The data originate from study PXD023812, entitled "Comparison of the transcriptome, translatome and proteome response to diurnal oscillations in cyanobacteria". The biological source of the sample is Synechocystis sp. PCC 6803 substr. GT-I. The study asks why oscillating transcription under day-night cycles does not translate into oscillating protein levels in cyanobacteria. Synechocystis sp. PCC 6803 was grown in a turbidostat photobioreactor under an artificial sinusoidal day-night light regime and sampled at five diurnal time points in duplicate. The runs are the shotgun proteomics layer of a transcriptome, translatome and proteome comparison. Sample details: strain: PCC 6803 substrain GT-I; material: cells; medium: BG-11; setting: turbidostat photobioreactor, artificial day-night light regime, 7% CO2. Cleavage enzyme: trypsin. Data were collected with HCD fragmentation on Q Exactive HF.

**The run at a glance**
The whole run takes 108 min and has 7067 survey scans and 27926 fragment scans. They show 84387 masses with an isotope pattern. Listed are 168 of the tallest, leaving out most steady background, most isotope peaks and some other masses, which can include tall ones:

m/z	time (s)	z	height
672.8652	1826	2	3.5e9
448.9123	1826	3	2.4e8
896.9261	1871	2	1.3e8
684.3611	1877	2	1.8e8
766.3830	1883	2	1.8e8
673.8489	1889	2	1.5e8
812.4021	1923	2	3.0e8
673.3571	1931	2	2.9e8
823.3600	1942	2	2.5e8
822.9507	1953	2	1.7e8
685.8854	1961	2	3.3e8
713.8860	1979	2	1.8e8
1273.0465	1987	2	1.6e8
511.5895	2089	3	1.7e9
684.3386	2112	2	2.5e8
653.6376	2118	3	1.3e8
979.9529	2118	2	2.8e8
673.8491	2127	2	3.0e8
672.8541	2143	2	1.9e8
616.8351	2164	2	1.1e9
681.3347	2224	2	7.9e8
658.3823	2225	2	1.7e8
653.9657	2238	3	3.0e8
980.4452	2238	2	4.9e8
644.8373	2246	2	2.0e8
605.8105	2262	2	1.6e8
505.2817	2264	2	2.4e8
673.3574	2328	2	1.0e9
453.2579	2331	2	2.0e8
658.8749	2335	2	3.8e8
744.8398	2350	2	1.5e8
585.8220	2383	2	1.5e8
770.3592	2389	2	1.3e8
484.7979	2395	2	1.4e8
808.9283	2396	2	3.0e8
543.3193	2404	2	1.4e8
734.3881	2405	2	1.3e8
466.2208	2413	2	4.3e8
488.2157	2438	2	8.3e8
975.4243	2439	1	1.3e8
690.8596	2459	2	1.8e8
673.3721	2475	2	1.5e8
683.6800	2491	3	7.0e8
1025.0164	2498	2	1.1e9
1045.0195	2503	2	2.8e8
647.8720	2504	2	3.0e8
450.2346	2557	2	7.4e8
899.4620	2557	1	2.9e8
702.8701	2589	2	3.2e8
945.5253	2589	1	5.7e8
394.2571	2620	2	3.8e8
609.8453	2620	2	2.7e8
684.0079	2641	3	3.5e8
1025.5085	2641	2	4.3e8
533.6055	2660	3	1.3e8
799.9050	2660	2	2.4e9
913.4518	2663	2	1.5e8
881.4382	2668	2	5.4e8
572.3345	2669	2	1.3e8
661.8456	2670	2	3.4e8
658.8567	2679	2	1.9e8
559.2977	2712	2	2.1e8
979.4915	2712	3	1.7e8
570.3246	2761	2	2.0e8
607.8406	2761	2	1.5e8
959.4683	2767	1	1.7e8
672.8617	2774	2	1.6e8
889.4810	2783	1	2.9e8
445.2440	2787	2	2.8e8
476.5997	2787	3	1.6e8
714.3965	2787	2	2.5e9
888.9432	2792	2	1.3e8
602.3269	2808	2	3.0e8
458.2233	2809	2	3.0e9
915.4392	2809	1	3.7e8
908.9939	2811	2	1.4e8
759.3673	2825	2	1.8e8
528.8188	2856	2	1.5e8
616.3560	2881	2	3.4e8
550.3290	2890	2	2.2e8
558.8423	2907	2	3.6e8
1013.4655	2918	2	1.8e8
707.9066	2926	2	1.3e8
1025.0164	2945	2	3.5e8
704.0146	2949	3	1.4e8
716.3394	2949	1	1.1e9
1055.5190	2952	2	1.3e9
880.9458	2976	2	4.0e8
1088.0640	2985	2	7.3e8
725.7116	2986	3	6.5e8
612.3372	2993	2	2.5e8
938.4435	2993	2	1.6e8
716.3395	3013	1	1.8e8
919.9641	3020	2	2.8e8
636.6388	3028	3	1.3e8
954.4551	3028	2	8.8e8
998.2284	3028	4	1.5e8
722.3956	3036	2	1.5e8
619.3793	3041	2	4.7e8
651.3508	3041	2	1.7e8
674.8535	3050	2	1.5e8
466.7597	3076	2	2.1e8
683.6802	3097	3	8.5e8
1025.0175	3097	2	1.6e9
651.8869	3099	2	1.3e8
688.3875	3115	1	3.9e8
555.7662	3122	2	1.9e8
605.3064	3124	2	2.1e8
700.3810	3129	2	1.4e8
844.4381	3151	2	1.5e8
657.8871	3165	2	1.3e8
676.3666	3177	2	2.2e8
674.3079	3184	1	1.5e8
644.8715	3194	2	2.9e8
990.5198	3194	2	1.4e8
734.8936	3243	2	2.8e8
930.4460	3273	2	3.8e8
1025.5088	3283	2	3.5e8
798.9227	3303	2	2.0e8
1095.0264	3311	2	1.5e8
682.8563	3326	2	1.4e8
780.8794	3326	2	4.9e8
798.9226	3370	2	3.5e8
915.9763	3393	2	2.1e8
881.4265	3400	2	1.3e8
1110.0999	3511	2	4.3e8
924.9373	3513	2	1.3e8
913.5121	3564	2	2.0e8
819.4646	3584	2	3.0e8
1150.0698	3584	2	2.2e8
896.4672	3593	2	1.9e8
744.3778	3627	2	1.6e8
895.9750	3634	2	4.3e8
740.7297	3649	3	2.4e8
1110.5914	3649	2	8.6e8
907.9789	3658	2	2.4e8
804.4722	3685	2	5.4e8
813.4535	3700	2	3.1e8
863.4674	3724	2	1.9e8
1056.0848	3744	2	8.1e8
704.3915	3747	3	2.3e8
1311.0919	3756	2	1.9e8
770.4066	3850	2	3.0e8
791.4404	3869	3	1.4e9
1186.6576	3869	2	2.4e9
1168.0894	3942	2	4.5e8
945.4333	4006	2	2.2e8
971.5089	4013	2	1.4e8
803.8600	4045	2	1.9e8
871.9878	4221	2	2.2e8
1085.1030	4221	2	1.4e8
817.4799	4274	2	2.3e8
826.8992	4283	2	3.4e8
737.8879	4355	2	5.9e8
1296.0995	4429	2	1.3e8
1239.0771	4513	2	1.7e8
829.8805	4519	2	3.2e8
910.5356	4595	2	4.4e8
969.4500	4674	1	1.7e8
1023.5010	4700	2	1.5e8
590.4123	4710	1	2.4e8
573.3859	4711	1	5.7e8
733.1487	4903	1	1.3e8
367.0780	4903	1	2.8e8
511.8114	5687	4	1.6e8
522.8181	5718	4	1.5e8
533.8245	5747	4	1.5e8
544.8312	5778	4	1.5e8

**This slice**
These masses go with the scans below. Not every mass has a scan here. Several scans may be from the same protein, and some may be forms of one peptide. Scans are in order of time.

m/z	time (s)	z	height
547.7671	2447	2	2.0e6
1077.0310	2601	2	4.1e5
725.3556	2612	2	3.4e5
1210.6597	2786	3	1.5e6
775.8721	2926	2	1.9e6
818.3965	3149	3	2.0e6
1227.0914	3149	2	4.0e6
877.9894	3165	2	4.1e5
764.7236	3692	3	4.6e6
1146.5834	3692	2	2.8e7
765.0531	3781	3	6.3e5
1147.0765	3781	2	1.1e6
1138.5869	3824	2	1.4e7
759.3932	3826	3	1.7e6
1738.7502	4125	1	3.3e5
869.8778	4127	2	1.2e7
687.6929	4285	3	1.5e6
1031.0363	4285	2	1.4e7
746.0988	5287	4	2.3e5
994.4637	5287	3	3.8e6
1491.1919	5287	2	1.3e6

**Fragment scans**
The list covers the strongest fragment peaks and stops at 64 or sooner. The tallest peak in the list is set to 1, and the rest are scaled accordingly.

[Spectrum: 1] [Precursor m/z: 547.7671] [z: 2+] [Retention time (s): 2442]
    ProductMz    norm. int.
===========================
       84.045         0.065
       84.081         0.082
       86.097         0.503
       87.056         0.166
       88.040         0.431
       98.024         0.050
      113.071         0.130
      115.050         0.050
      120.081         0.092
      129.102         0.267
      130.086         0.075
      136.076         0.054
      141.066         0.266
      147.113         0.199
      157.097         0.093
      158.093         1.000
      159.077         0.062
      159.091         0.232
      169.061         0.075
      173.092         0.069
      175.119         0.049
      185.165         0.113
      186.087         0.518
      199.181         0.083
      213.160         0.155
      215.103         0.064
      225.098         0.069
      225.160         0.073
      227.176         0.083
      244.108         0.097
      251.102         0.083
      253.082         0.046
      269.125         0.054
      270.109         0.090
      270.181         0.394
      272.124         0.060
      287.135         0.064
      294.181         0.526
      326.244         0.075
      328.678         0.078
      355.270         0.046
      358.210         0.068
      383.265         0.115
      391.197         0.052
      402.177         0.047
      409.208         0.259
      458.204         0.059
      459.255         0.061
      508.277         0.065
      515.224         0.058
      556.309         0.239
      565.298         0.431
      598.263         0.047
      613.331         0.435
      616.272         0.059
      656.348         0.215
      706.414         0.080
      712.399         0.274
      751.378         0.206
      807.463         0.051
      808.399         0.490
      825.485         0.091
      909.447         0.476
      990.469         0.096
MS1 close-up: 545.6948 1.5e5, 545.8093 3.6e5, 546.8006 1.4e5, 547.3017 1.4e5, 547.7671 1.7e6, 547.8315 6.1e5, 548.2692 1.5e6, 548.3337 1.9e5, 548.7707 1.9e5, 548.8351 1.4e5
Ion assignments:
84.081 imm K-17
87.056 a1
88.040 imm D
120.081 imm F
129.102 y1-18
130.086 y1-17
141.066 internal TG-18
147.113 y1
158.093 a2
159.077 internal TG
159.091 imm W
169.061 b2-17
173.092 internal AT
186.087 b2
215.103 internal VD
244.108 internal GW
269.125 b3-18
270.109 b3-17
272.124 internal GVD
287.135 b3
294.181 y2
391.197 y3-18
402.177 internal TGWG
409.208 y3
458.204 internal WGVD
508.277 y4
565.298 y5
751.378 y6
808.399 y7
909.447 y8
Proposed peptides:
1) NATGWGVDFK [99%]
From: Circadian clock protein KaiC3 (kaiC3, P74503)
Probably mixed in: GVLLVGPPGTGK, 2+, precursor 547.83. Ions: b2 157.097, b3 270.181, b4 383.265, y5 459.255, y6 556.309, y7 613.331, y8 712.399, y9 825.485

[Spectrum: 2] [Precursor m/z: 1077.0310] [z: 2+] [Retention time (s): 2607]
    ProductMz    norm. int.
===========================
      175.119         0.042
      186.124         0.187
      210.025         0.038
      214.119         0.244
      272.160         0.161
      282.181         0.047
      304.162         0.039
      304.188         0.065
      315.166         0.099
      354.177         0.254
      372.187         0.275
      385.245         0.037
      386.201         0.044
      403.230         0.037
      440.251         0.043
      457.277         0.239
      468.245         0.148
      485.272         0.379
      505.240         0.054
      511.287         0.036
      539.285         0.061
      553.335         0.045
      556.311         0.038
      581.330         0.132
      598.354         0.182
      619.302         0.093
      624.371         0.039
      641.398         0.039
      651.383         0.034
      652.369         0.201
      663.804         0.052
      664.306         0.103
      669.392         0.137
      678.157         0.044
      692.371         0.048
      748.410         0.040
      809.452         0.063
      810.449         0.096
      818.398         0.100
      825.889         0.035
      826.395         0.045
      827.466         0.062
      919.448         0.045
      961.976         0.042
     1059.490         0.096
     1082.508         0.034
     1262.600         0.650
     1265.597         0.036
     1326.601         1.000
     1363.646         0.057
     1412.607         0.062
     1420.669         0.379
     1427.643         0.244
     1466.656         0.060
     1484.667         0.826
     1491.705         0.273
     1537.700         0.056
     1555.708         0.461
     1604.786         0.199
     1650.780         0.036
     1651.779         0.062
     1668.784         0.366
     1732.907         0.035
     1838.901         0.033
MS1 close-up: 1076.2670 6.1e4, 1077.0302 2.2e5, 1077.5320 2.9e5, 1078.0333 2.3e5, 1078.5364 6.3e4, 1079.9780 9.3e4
Ion assignments:
175.119 y1
186.124 a2
214.119 b2
272.160 internal TGI
304.162 y2
315.166 b3
354.177 b4-18
372.187 b4
385.245 internal TGIL
386.201 y3-17
403.230 y3
457.277 a5
468.245 b5-17
485.272 b5
581.330 b6-17
598.354 b6
619.302 y5
641.398 a7
651.383 b7-18
652.369 b7-17
663.804 y11(2+)
669.392 b7
809.452 b9-18
818.398 y7
825.889 y15-18(2+)
826.395 y15-18(2+) M+1
827.466 b9
919.448 y8
1082.508 y9
1262.600 y11-64
1326.601 y11
1363.646 y12-64
1420.669 y13-64
1427.643 y12
1466.656 y13-18
1484.667 y13
1491.705 y14-64
1537.700 y14-18
1555.708 y14
1604.786 y15-64
1650.780 y15-18
1651.779 y15-17
1668.784 y15
1838.901 y17
Proposed peptides:
1) NVTGILAGTPM(+15.99)YTAQSEVER [99%]
From: Circadian clock protein KaiC3 (kaiC3, P74503)

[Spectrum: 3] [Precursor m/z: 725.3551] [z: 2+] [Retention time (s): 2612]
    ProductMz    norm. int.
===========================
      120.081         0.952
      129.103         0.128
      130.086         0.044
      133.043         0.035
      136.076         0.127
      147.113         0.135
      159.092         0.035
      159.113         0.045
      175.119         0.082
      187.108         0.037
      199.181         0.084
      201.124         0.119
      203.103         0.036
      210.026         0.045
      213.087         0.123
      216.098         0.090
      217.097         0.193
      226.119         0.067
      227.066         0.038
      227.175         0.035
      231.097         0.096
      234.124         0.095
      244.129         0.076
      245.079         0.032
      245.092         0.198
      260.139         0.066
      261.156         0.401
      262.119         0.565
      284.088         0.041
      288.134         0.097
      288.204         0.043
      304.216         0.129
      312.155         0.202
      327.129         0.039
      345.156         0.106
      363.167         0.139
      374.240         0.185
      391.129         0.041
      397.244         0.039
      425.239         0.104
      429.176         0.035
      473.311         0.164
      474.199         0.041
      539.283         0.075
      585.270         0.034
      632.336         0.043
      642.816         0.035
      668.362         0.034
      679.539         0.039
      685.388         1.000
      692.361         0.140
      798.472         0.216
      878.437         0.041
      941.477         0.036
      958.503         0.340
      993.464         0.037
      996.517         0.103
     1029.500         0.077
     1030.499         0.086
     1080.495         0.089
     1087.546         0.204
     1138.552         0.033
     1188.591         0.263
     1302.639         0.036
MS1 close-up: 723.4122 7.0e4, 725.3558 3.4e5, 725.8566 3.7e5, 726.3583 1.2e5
Ion assignments:
120.081 imm F
129.103 y1-18
130.086 y1-17
133.043 imm C(cam)
147.113 y1
203.103 internal TE-28
213.087 internal PD
216.098 internal NT
231.097 internal TE
234.124 a2
244.129 y2-17
245.092 b2-17
261.156 y2
262.119 b2
312.155 internal PDV
345.156 b3-18
363.167 b3
374.240 y3
391.129 internal TEC(+57.02)
425.239 internal LPDV
473.311 y4
474.199 b4-18
539.283 internal PDVIN
642.816 y11-18(2+)
668.362 y6-17
685.388 y6
798.472 y7
941.477 y8-17
958.503 y8
1087.546 y9
1188.591 y10
1302.639 y11
Proposed peptides:
1) FNTEC(+57.02)LPDVINK [99%]
From: Sll1739 protein (sll1739, P73385)

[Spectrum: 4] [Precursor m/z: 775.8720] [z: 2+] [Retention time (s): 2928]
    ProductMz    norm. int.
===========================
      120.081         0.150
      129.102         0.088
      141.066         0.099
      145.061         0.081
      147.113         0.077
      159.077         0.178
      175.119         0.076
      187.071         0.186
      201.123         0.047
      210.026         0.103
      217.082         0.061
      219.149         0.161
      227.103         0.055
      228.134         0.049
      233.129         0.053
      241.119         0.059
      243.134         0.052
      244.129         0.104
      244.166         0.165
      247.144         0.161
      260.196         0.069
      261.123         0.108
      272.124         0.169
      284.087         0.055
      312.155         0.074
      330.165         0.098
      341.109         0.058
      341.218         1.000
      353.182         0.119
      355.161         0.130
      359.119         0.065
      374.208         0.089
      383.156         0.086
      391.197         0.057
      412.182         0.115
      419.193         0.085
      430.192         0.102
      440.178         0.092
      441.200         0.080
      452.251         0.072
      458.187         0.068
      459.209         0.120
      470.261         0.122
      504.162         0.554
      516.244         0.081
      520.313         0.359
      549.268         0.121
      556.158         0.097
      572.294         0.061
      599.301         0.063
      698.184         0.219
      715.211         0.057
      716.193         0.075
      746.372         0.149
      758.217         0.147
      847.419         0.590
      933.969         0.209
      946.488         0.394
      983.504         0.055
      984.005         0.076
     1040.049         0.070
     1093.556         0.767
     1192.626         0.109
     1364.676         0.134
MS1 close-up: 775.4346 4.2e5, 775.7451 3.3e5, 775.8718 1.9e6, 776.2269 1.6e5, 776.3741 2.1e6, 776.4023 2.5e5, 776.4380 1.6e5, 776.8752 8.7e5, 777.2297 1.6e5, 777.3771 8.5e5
Ion assignments:
120.081 imm F
129.102 y1-18
147.113 y1
159.077 a2
187.071 b2
201.123 internal VT
219.149 internal VF-28
227.103 internal EP
244.166 y2
247.144 internal VF
272.124 internal N(+0.98)GV
284.087 b3-18
341.109 b4-18
341.218 y3
359.119 b4
419.193 internal N(+0.98)GVF
430.192 a5
440.178 b5-18
452.251 y4-18
458.187 b5
470.261 y4
599.301 y5
746.372 y6
847.419 y7
946.488 y8
1093.556 y9
1192.626 y10
1364.676 y12
Proposed peptides:
1) GEN(+0.98)GVFVTFEEPPK [98%]
From: Circadian clock protein KaiC3 (kaiC3, P74503)

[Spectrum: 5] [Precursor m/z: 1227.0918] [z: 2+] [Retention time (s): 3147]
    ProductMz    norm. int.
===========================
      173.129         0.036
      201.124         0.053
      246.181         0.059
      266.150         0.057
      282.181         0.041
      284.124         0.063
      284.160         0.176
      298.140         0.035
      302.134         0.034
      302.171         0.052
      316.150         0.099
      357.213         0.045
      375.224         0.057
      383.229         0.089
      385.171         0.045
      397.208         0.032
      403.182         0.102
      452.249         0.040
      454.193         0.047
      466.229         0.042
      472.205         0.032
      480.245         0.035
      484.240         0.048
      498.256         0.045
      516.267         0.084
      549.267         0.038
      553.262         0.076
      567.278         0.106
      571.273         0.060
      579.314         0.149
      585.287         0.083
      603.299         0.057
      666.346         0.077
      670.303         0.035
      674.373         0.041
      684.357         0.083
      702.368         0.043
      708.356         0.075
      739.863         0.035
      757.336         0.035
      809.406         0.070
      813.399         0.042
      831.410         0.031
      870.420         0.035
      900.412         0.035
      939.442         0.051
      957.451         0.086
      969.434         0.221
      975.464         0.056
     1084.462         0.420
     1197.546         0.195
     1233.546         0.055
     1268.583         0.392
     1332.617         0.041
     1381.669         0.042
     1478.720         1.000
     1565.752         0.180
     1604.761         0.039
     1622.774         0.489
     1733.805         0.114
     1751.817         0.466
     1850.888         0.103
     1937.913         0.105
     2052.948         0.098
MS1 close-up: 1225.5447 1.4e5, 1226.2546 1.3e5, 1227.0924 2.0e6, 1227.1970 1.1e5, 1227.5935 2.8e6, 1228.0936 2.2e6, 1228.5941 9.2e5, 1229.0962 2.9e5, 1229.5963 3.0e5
Ion assignments:
173.129 a2
201.124 b2
246.181 y2
282.181 internal PIA
284.124 internal VDS-18
284.160 b3-18
298.140 internal TVD-18
302.134 internal VDS
302.171 b3
316.150 internal TVD
357.213 y3-18
375.224 y3
383.229 b4-18
403.182 internal STVD
498.256 b5-18
516.267 b5
579.314 y5
585.287 b6-18
603.299 b6
674.373 a7
684.357 b7-18
702.368 b7
708.356 y6
739.863 y13(2+)
809.406 y7
813.399 b8-18
831.410 b8
870.420 b9-18
957.451 b10-18
969.434 y8
975.464 b10
1084.462 y9
1197.546 y10
1268.583 y11
1381.669 y12
1478.720 y13
1565.752 y14
1604.761 y15-18
1622.774 y15
1733.805 y16-18
1751.817 y16
1850.888 y17
1937.913 y18
2052.948 y19
Proposed peptides:
1) LSTVDSVEGSPIAIDC(+57.02)TEGFEVK [99%]
From: Uncharacterized protein sll1735 (sll1735, P73392)

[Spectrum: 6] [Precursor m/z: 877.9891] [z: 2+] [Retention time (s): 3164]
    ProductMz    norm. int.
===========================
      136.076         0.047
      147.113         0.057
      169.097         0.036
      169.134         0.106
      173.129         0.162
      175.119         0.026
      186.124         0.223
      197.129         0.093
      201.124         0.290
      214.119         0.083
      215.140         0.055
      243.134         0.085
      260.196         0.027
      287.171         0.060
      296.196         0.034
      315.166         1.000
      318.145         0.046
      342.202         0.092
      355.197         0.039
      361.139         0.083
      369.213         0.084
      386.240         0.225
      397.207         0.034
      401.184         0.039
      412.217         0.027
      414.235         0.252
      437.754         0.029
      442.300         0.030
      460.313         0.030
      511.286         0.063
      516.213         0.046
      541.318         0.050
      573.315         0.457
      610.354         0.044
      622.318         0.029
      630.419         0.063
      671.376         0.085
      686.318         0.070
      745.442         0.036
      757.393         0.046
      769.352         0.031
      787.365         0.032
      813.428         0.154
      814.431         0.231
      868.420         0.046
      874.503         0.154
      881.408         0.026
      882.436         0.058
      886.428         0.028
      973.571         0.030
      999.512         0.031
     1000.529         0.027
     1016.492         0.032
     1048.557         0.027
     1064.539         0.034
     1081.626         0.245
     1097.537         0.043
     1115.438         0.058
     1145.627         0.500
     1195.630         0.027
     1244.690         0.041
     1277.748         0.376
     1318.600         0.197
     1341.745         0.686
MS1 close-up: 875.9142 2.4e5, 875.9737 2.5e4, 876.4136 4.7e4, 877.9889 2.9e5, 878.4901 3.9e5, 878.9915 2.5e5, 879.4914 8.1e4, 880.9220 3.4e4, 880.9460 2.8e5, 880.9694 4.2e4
Ion assignments:
147.113 y1
169.134 internal VP-28
173.129 a2
186.124 internal NV-28
197.129 internal VP
201.124 b2
214.119 internal NV
260.196 y2
287.171 a3
296.196 internal VPV
315.166 b3
386.240 a4
397.207 b4-17
401.184 internal VPGM(+15.99)
414.235 b4
442.300 y4-18
460.313 y4
511.286 b5
516.213 internal PGM(+15.99)VD
541.318 y11-64(2+)
573.315 y11(2+)
610.354 b6
630.419 y6
671.376 y13(2+)
745.442 y7
1081.626 y11-64
1145.627 y11
1244.690 y12
1277.748 y13-64
1341.745 y13
Proposed peptides:
1) SLNVPVPGM(+15.99)VDAVTVLK [99%]
From: Allophycocyanin subunit alpha-B (apcD, P72870)

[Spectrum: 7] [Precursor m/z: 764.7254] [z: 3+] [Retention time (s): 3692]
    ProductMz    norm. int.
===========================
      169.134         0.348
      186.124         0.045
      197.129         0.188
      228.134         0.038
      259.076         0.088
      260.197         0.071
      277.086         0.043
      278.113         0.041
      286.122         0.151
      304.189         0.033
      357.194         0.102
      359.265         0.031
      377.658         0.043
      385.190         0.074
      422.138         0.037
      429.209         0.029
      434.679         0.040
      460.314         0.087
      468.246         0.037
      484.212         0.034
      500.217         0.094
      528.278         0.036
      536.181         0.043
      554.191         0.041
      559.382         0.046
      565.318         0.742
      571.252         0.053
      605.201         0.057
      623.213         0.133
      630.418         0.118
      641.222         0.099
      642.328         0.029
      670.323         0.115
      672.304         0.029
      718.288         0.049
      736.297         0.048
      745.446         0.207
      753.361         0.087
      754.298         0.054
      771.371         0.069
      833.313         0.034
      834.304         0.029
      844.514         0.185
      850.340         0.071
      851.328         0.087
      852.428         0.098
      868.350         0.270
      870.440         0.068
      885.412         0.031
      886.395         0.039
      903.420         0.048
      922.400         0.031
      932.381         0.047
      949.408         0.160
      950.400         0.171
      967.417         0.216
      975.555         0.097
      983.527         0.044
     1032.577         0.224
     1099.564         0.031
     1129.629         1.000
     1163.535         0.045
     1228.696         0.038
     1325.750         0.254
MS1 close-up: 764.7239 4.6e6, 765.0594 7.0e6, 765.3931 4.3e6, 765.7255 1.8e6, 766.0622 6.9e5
Compared with scan 6, the neutral mass is about 537.19 Da heavier. The peaks in common include that scan's y2, y4, y6 and y7.
Ion assignments:
169.134 internal VP-28
197.129 internal VP
228.134 internal LN
259.076 b2-18
260.197 y2
277.086 b2
278.113 internal YN
286.122 internal PGM
359.265 y3
385.190 internal VPGM
422.138 b3-18
429.209 internal NSLN
460.314 y4
500.217 internal PGMVD
536.181 b4-18
554.191 b4
559.382 y5
565.318 y11(2+)
571.252 internal PGMVDA
623.213 b5-18
630.418 y6
641.222 b5
736.297 b6-18
745.446 y7
844.514 y8
850.340 b7-18
851.328 b7-17
868.350 b7
903.420 b8-64
949.408 b8-18
950.400 b8-17
967.417 b8
975.555 y9
1032.577 y10
1129.629 y11
1163.535 b10
1228.696 y12
1325.750 y13
Proposed peptides:
1) EM(+15.99)YNSLNVPVPGMVDAVTVLK [99%]
From: Allophycocyanin subunit alpha-B (apcD, P72870)

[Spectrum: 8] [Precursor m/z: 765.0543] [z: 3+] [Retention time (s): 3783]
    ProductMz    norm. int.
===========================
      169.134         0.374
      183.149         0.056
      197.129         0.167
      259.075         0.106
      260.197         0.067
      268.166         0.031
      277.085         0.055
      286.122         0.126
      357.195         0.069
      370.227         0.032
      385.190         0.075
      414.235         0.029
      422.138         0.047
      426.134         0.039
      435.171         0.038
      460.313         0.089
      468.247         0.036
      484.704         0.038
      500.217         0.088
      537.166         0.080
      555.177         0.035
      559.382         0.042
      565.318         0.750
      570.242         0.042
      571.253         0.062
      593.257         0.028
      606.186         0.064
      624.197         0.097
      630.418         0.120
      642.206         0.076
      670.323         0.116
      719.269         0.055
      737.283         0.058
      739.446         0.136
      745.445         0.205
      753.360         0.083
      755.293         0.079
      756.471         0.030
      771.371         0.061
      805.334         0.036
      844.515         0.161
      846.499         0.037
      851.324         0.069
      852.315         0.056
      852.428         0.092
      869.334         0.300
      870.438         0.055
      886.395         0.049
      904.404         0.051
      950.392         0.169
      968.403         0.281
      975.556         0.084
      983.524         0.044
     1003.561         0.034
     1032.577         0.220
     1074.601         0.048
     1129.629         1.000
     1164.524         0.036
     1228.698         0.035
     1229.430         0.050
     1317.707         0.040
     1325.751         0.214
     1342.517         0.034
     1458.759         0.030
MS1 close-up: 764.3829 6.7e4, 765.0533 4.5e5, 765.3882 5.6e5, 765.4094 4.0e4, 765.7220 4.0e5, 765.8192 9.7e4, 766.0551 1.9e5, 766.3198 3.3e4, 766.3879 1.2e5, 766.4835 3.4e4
Compared with scan 7, the neutral mass is about 0.99 Da heavier. The peaks in common include that scan's y7, y8, y9, y10, y11, y11(2+), y12 and y13. Moved by the same mass: scan 7's b4 to 555.177, b5 to 642.206, b7 to 869.334, b8 to 968.403, b10 to 1164.524.
Ion assignments:
169.134 internal VP-28
197.129 internal VP
259.075 b2-18
260.197 y2
277.085 b2
286.122 internal PGM
385.190 internal VPGM
414.235 internal SLNV
422.138 b3-18
426.134 internal M(+15.99)YN(+0.98)
460.313 y4
500.217 internal PGMVD
537.166 b4-18
555.177 b4
559.382 y5
565.318 y11(2+)
571.253 internal PGMVDA
624.197 b5-18
630.418 y6
642.206 b5
737.283 b6-18
745.445 y7
755.293 b6
805.334 b7-64
844.515 y8
851.324 b7-18
852.315 b7-17
869.334 b7
904.404 b8-64
950.392 b8-18
968.403 b8
975.556 y9
1032.577 y10
1129.629 y11
1164.524 b10
1228.698 y12
1325.751 y13
Proposed peptides:
1) EM(+15.99)YN(+0.98)SLNVPVPGMVDAVTVLK [99%]
From: Allophycocyanin subunit alpha-B (apcD, P72870)

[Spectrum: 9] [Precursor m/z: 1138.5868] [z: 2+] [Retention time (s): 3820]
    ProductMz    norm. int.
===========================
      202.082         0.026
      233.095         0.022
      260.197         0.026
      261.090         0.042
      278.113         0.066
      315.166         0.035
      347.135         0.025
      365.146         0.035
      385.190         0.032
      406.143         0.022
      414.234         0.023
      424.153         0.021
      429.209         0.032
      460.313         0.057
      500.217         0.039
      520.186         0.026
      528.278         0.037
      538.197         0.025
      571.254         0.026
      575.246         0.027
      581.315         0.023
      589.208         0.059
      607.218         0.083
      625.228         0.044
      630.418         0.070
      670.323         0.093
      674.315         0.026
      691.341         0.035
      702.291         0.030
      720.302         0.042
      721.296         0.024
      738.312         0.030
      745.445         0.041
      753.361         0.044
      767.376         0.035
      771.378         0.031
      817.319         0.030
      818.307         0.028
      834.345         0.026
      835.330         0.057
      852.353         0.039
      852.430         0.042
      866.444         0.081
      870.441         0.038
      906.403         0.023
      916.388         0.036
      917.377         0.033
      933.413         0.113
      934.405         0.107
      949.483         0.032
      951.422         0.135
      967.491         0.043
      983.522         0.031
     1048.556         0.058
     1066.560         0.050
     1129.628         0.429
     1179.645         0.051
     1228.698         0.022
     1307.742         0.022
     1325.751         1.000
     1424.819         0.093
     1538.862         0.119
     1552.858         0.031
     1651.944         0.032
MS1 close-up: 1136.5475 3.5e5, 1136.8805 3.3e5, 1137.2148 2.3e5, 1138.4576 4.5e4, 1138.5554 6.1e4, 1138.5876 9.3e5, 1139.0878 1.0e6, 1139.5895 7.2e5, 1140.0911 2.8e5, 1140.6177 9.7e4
Relative to scan 7, the neutral mass is about 16.00 Da lighter. The peaks in common include scan 7's y2, y4, y6, y7, y11, y12 and y13. Shifted by that mass: scan 7's b2 to 261.090, b4 to 538.197, b5 to 625.228, b7 to 852.353, b8 to 951.422.
Ion assignments:
202.082 internal NS
233.095 a2
260.197 y2
261.090 b2
278.113 internal YN
315.166 internal NSL
347.135 internal YNS-18
365.146 internal YNS
385.190 internal VPGM
406.143 b3-18
414.234 internal SLNV
424.153 b3
429.209 internal NSLN
460.313 y4
500.217 internal PGMVD
520.186 b4-18
538.197 b4
571.254 internal PGMVDA
581.315 internal PVPGMV
607.218 b5-18
625.228 b5
630.418 y6
720.302 b6-18
738.312 b6
745.445 y7
834.345 b7-18
835.330 b7-17
852.353 b7
933.413 b8-18
934.405 b8-17
951.422 b8
1129.628 y11
1228.698 y12
1307.742 y13-18
1325.751 y13
1424.819 y14
1538.862 y15
1651.944 y16
Proposed peptides:
1) EMYNSLNVPVPGMVDAVTVLK [99%]
From: Allophycocyanin subunit alpha-B (apcD, P72870)

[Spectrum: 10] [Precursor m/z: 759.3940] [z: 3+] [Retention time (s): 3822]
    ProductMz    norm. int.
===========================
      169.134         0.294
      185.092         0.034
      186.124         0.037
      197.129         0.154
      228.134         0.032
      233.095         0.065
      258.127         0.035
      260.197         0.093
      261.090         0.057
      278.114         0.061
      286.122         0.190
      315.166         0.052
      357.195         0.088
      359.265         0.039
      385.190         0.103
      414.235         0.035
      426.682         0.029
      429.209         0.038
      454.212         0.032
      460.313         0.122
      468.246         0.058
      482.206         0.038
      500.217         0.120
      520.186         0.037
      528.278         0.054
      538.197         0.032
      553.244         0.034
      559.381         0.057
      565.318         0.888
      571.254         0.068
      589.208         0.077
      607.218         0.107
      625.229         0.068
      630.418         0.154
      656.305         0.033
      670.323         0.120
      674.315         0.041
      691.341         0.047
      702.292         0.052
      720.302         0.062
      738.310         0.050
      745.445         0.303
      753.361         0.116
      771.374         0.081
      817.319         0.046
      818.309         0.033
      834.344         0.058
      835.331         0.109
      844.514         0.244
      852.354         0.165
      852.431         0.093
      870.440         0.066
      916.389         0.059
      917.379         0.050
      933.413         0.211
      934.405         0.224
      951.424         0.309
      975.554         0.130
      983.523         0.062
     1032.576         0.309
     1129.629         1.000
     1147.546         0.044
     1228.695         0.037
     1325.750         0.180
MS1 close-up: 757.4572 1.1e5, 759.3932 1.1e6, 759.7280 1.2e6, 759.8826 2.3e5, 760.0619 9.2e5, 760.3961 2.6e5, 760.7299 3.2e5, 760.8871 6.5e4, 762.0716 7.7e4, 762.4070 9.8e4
The same neutral mass as scan 9, at another charge and at about the same time. The peaks in common include that scan's b8, y2, y4, y6, y7, y11, y12 and y13.
Ion assignments:
169.134 internal VP-28
197.129 internal VP
228.134 internal LN
233.095 a2
260.197 y2
261.090 b2
278.114 internal YN
286.122 internal PGM
315.166 internal NSL
359.265 y3
385.190 internal VPGM
414.235 internal SLNV
429.209 internal NSLN
460.313 y4
500.217 internal PGMVD
520.186 b4-18
538.197 b4
559.381 y5
565.318 y11(2+)
571.254 internal PGMVDA
607.218 b5-18
625.229 b5
630.418 y6
720.302 b6-18
738.310 b6
745.445 y7
834.344 b7-18
835.331 b7-17
844.514 y8
852.354 b7
933.413 b8-18
934.405 b8-17
951.424 b8
975.554 y9
1032.576 y10
1129.629 y11
1147.546 b10
1228.695 y12
1325.750 y13
Proposed peptides:
1) EMYNSLNVPVPGMVDAVTVLK [99%]
From: Allophycocyanin subunit alpha-B (apcD, P72870)

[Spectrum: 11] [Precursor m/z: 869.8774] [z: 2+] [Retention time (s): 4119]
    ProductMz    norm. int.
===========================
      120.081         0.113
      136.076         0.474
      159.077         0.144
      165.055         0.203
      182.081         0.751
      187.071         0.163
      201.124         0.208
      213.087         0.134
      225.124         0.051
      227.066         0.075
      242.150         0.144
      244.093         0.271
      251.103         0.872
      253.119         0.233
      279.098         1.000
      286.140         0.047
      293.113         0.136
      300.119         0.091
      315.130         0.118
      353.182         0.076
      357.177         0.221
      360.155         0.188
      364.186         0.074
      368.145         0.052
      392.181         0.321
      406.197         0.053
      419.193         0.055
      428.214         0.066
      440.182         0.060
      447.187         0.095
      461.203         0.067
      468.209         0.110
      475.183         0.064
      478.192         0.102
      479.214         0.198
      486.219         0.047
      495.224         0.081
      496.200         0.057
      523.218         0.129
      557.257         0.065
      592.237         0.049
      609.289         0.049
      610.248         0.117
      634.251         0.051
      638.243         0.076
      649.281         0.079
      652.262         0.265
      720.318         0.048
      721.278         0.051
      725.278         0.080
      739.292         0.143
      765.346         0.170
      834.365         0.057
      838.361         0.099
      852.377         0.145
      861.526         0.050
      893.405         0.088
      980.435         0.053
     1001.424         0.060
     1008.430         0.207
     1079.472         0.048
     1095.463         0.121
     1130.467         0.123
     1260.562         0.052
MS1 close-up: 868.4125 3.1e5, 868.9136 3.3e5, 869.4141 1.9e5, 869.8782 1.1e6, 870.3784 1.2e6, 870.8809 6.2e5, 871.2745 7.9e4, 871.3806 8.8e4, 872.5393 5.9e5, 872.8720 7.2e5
Ion assignments:
120.081 imm F
136.076 imm Y
159.077 internal DA-28
182.081 y1
187.071 internal DA
201.124 internal IS
213.087 internal PD
242.150 internal LQ
244.093 internal QD
251.103 a2
253.119 y2
279.098 b2
293.113 internal YE
300.119 internal SPD
315.130 internal QDA
357.177 internal LQD
360.155 internal PDF
364.186 a3
368.145 y3
392.181 b3
406.197 internal YEL
428.214 internal LQDA
440.182 internal FYE
447.187 internal SPDF
461.203 b4-18
478.192 y4-18
479.214 b4
486.219 internal ELQD
496.200 y4
523.218 internal PDFY
609.289 y5
652.262 internal PDFYE
720.318 y6-18
765.346 internal PDFYEL
838.361 b7
1001.424 b8
1130.467 b9
Proposed peptides:
1) DYISPDFYELQDAY [99%]
From: NAD(P)H-quinone oxidoreductase subunit J (ndhJ, P19125)

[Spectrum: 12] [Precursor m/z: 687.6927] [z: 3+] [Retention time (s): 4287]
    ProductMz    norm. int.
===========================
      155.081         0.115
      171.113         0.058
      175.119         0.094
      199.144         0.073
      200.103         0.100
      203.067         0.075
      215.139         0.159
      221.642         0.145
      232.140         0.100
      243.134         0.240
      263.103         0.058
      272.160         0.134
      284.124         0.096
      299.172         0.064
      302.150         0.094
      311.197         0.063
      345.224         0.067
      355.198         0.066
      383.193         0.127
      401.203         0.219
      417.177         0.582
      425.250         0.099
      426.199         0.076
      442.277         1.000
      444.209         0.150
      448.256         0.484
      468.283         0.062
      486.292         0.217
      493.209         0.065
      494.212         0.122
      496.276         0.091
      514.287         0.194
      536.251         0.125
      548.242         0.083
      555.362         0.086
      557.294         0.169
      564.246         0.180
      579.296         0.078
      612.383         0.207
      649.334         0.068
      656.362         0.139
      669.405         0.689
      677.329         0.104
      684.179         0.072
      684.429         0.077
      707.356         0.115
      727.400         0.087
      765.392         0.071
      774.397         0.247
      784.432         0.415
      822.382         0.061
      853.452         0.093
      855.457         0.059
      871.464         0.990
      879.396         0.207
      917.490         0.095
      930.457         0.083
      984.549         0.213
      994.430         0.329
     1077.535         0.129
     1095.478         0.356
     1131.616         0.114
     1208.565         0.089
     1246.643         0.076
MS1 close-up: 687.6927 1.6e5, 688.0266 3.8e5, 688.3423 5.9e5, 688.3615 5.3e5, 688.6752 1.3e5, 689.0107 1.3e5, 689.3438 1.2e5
Ion assignments:
155.081 internal PG
171.113 internal GI
175.119 y1
203.067 internal SD
215.139 a2
221.642 y4(2+)
232.140 y2
243.134 b2
263.103 internal FD
272.160 internal TGI
302.150 internal PGF
345.224 y3
383.193 b4-18
401.203 b4
417.177 internal PGFD
425.250 y4-17
442.277 y4
486.292 a5
496.276 b5-18
514.287 b5
555.362 y5
564.246 internal PGFDF
612.383 y6
669.405 y7
677.329 internal PGFDFL
765.392 y15-18(2+)
774.397 y15(2+)
784.432 y8
853.452 y9-18
871.464 y9
930.457 b9
984.549 y10
1077.535 b10
1131.616 y11
1246.643 y12
Proposed peptides:
1) LETGIPGFDFLSDGGLPLGR [99%]
From: Circadian clock protein KaiC3 (kaiC3, P74503)

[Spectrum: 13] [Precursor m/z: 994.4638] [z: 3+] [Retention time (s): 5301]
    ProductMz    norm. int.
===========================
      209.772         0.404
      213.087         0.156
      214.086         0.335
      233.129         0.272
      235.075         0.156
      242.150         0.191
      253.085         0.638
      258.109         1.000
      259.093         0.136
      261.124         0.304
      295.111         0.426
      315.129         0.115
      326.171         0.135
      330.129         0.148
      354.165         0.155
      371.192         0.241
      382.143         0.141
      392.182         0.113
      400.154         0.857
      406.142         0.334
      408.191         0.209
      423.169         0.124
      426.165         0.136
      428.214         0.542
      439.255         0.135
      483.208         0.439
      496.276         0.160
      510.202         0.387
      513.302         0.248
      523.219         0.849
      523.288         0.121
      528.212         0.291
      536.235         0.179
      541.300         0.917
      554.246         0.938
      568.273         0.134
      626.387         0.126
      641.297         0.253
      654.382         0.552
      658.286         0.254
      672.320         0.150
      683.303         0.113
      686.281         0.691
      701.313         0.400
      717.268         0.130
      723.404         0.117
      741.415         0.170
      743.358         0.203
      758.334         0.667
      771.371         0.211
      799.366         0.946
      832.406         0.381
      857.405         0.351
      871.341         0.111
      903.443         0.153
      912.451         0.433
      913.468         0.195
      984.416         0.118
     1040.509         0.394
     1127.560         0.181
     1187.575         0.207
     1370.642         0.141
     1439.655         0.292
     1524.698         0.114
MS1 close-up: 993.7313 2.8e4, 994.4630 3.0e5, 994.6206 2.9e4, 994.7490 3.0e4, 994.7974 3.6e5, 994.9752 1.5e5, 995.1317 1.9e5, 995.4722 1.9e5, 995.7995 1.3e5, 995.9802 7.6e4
Ion assignments:
235.075 y2-18
242.150 internal ALG
253.085 y2
258.109 b3
315.129 internal ANE
371.192 b4
382.143 y3-18
392.182 internal DYI
400.154 y3
408.191 internal PYF
423.169 internal QFM(+15.99)
426.165 internal YFD
428.214 b5
510.202 y4-18
513.302 a6
523.219 internal PYFD
523.288 b6-18
528.212 y4
541.300 b6
626.387 a7
641.297 y5
654.382 b7
686.281 internal PYFDY
723.404 b8-18
741.415 b8
799.366 internal PYFDYI
1127.560 b12
1370.642 b14
1439.655 y11
Proposed peptides:
1) DAALGLLSAEDANETAPYFDYIIQFM(+15.99)S [99%]
From: Allophycocyanin subunit alpha-B (apcD, P72870)

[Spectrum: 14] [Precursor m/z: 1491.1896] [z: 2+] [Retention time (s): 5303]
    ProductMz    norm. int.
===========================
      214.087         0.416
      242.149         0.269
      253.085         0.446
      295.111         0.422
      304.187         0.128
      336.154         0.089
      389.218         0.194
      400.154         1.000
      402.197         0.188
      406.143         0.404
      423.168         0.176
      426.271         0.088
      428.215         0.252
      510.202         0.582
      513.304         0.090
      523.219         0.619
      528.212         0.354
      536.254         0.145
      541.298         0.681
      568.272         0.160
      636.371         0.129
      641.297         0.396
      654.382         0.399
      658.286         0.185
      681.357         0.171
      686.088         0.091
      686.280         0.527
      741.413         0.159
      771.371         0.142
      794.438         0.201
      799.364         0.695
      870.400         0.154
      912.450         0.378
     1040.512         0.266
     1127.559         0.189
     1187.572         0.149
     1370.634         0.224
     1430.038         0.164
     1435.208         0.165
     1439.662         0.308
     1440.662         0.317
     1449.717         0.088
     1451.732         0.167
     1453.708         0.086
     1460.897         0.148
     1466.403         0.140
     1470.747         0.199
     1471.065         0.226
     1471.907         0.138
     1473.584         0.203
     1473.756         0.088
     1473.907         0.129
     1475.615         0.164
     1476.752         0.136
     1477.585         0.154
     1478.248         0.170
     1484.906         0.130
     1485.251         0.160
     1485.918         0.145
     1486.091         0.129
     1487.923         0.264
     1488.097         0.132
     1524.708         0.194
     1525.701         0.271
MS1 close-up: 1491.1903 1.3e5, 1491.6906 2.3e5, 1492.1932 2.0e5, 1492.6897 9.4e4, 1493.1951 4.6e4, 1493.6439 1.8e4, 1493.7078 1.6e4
Same neutral mass as scan 13, in a different charge state and at about the same time. Shared peaks include that scan's b8, b12, b14, y2, y3, y4, y5 and y11.
Ion assignments:
242.149 internal ALG
253.085 y2
336.154 y3-64
389.218 internal IQF
400.154 y3
423.168 internal QFM(+15.99)
428.215 b5
510.202 y4-18
513.304 a6
523.219 internal PYFD
528.212 y4
536.254 internal IQFM(+15.99)
541.298 b6
636.371 b7-18
641.297 y5
654.382 b7
686.280 internal PYFDY
741.413 b8
794.438 b9-18
799.364 internal PYFDYI
1127.559 b12
1370.634 b14
1439.662 y11
1440.662 y11 M+1
1524.708 b16-18
1525.701 b16-17
Proposed peptides:
1) DAALGLLSAEDANETAPYFDYIIQFM(+15.99)S [90%]
From: Allophycocyanin subunit alpha-B (apcD, P72870)

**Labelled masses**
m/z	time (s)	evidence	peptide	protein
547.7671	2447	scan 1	NATGWGVDFK	kaiC3
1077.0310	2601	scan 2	NVTGILAGTPM(+15.99)YTAQSEVER	kaiC3
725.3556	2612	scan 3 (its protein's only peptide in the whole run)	FNTEC(+57.02)LPDVINK	Sll1739 protein (P73385) (rests on one peptide)
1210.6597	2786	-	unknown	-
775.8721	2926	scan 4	GEN(+0.98)GVFVTFEEPPK	kaiC3
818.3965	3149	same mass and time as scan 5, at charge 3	LSTVDSVEGSPIAIDC(+57.02)TEGFEVK	sll1735
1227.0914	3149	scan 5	LSTVDSVEGSPIAIDC(+57.02)TEGFEVK	sll1735
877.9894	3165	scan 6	SLNVPVPGM(+15.99)VDAVTVLK	apcD
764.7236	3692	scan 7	EM(+15.99)YNSLNVPVPGMVDAVTVLK	apcD
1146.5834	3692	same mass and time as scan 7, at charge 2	EM(+15.99)YNSLNVPVPGMVDAVTVLK	apcD
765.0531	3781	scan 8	EM(+15.99)YN(+0.98)SLNVPVPGMVDAVTVLK	apcD
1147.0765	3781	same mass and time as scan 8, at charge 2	EM(+15.99)YN(+0.98)SLNVPVPGMVDAVTVLK	apcD
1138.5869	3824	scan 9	EMYNSLNVPVPGMVDAVTVLK	apcD
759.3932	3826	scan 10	EMYNSLNVPVPGMVDAVTVLK	apcD
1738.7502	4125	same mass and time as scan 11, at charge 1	DYISPDFYELQDAY	ndhJ
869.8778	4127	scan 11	DYISPDFYELQDAY	ndhJ
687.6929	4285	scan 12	LETGIPGFDFLSDGGLPLGR	kaiC3
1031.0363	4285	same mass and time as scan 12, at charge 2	LETGIPGFDFLSDGGLPLGR	kaiC3
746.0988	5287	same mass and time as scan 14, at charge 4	DAALGLLSAEDANETAPYFDYIIQFM(+15.99)S	apcD
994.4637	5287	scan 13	DAALGLLSAEDANETAPYFDYIIQFM(+15.99)S	apcD
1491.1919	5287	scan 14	DAALGLLSAEDANETAPYFDYIIQFM(+15.99)S	apcD

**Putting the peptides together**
- Scans 1, 2, 4 and 12: 4 peptides of Circadian clock protein KaiC3 (kaiC3, P74503). These scans cover residues 12-31, 58-71, 319-328 and 477-496 of its 505 residues.
- Scans 6, 7, 8, 9, 10, 13 and 14: 3 peptides of Allophycocyanin subunit alpha-B (apcD, P72870). These scans cover residues 114-161 of its 161 residues.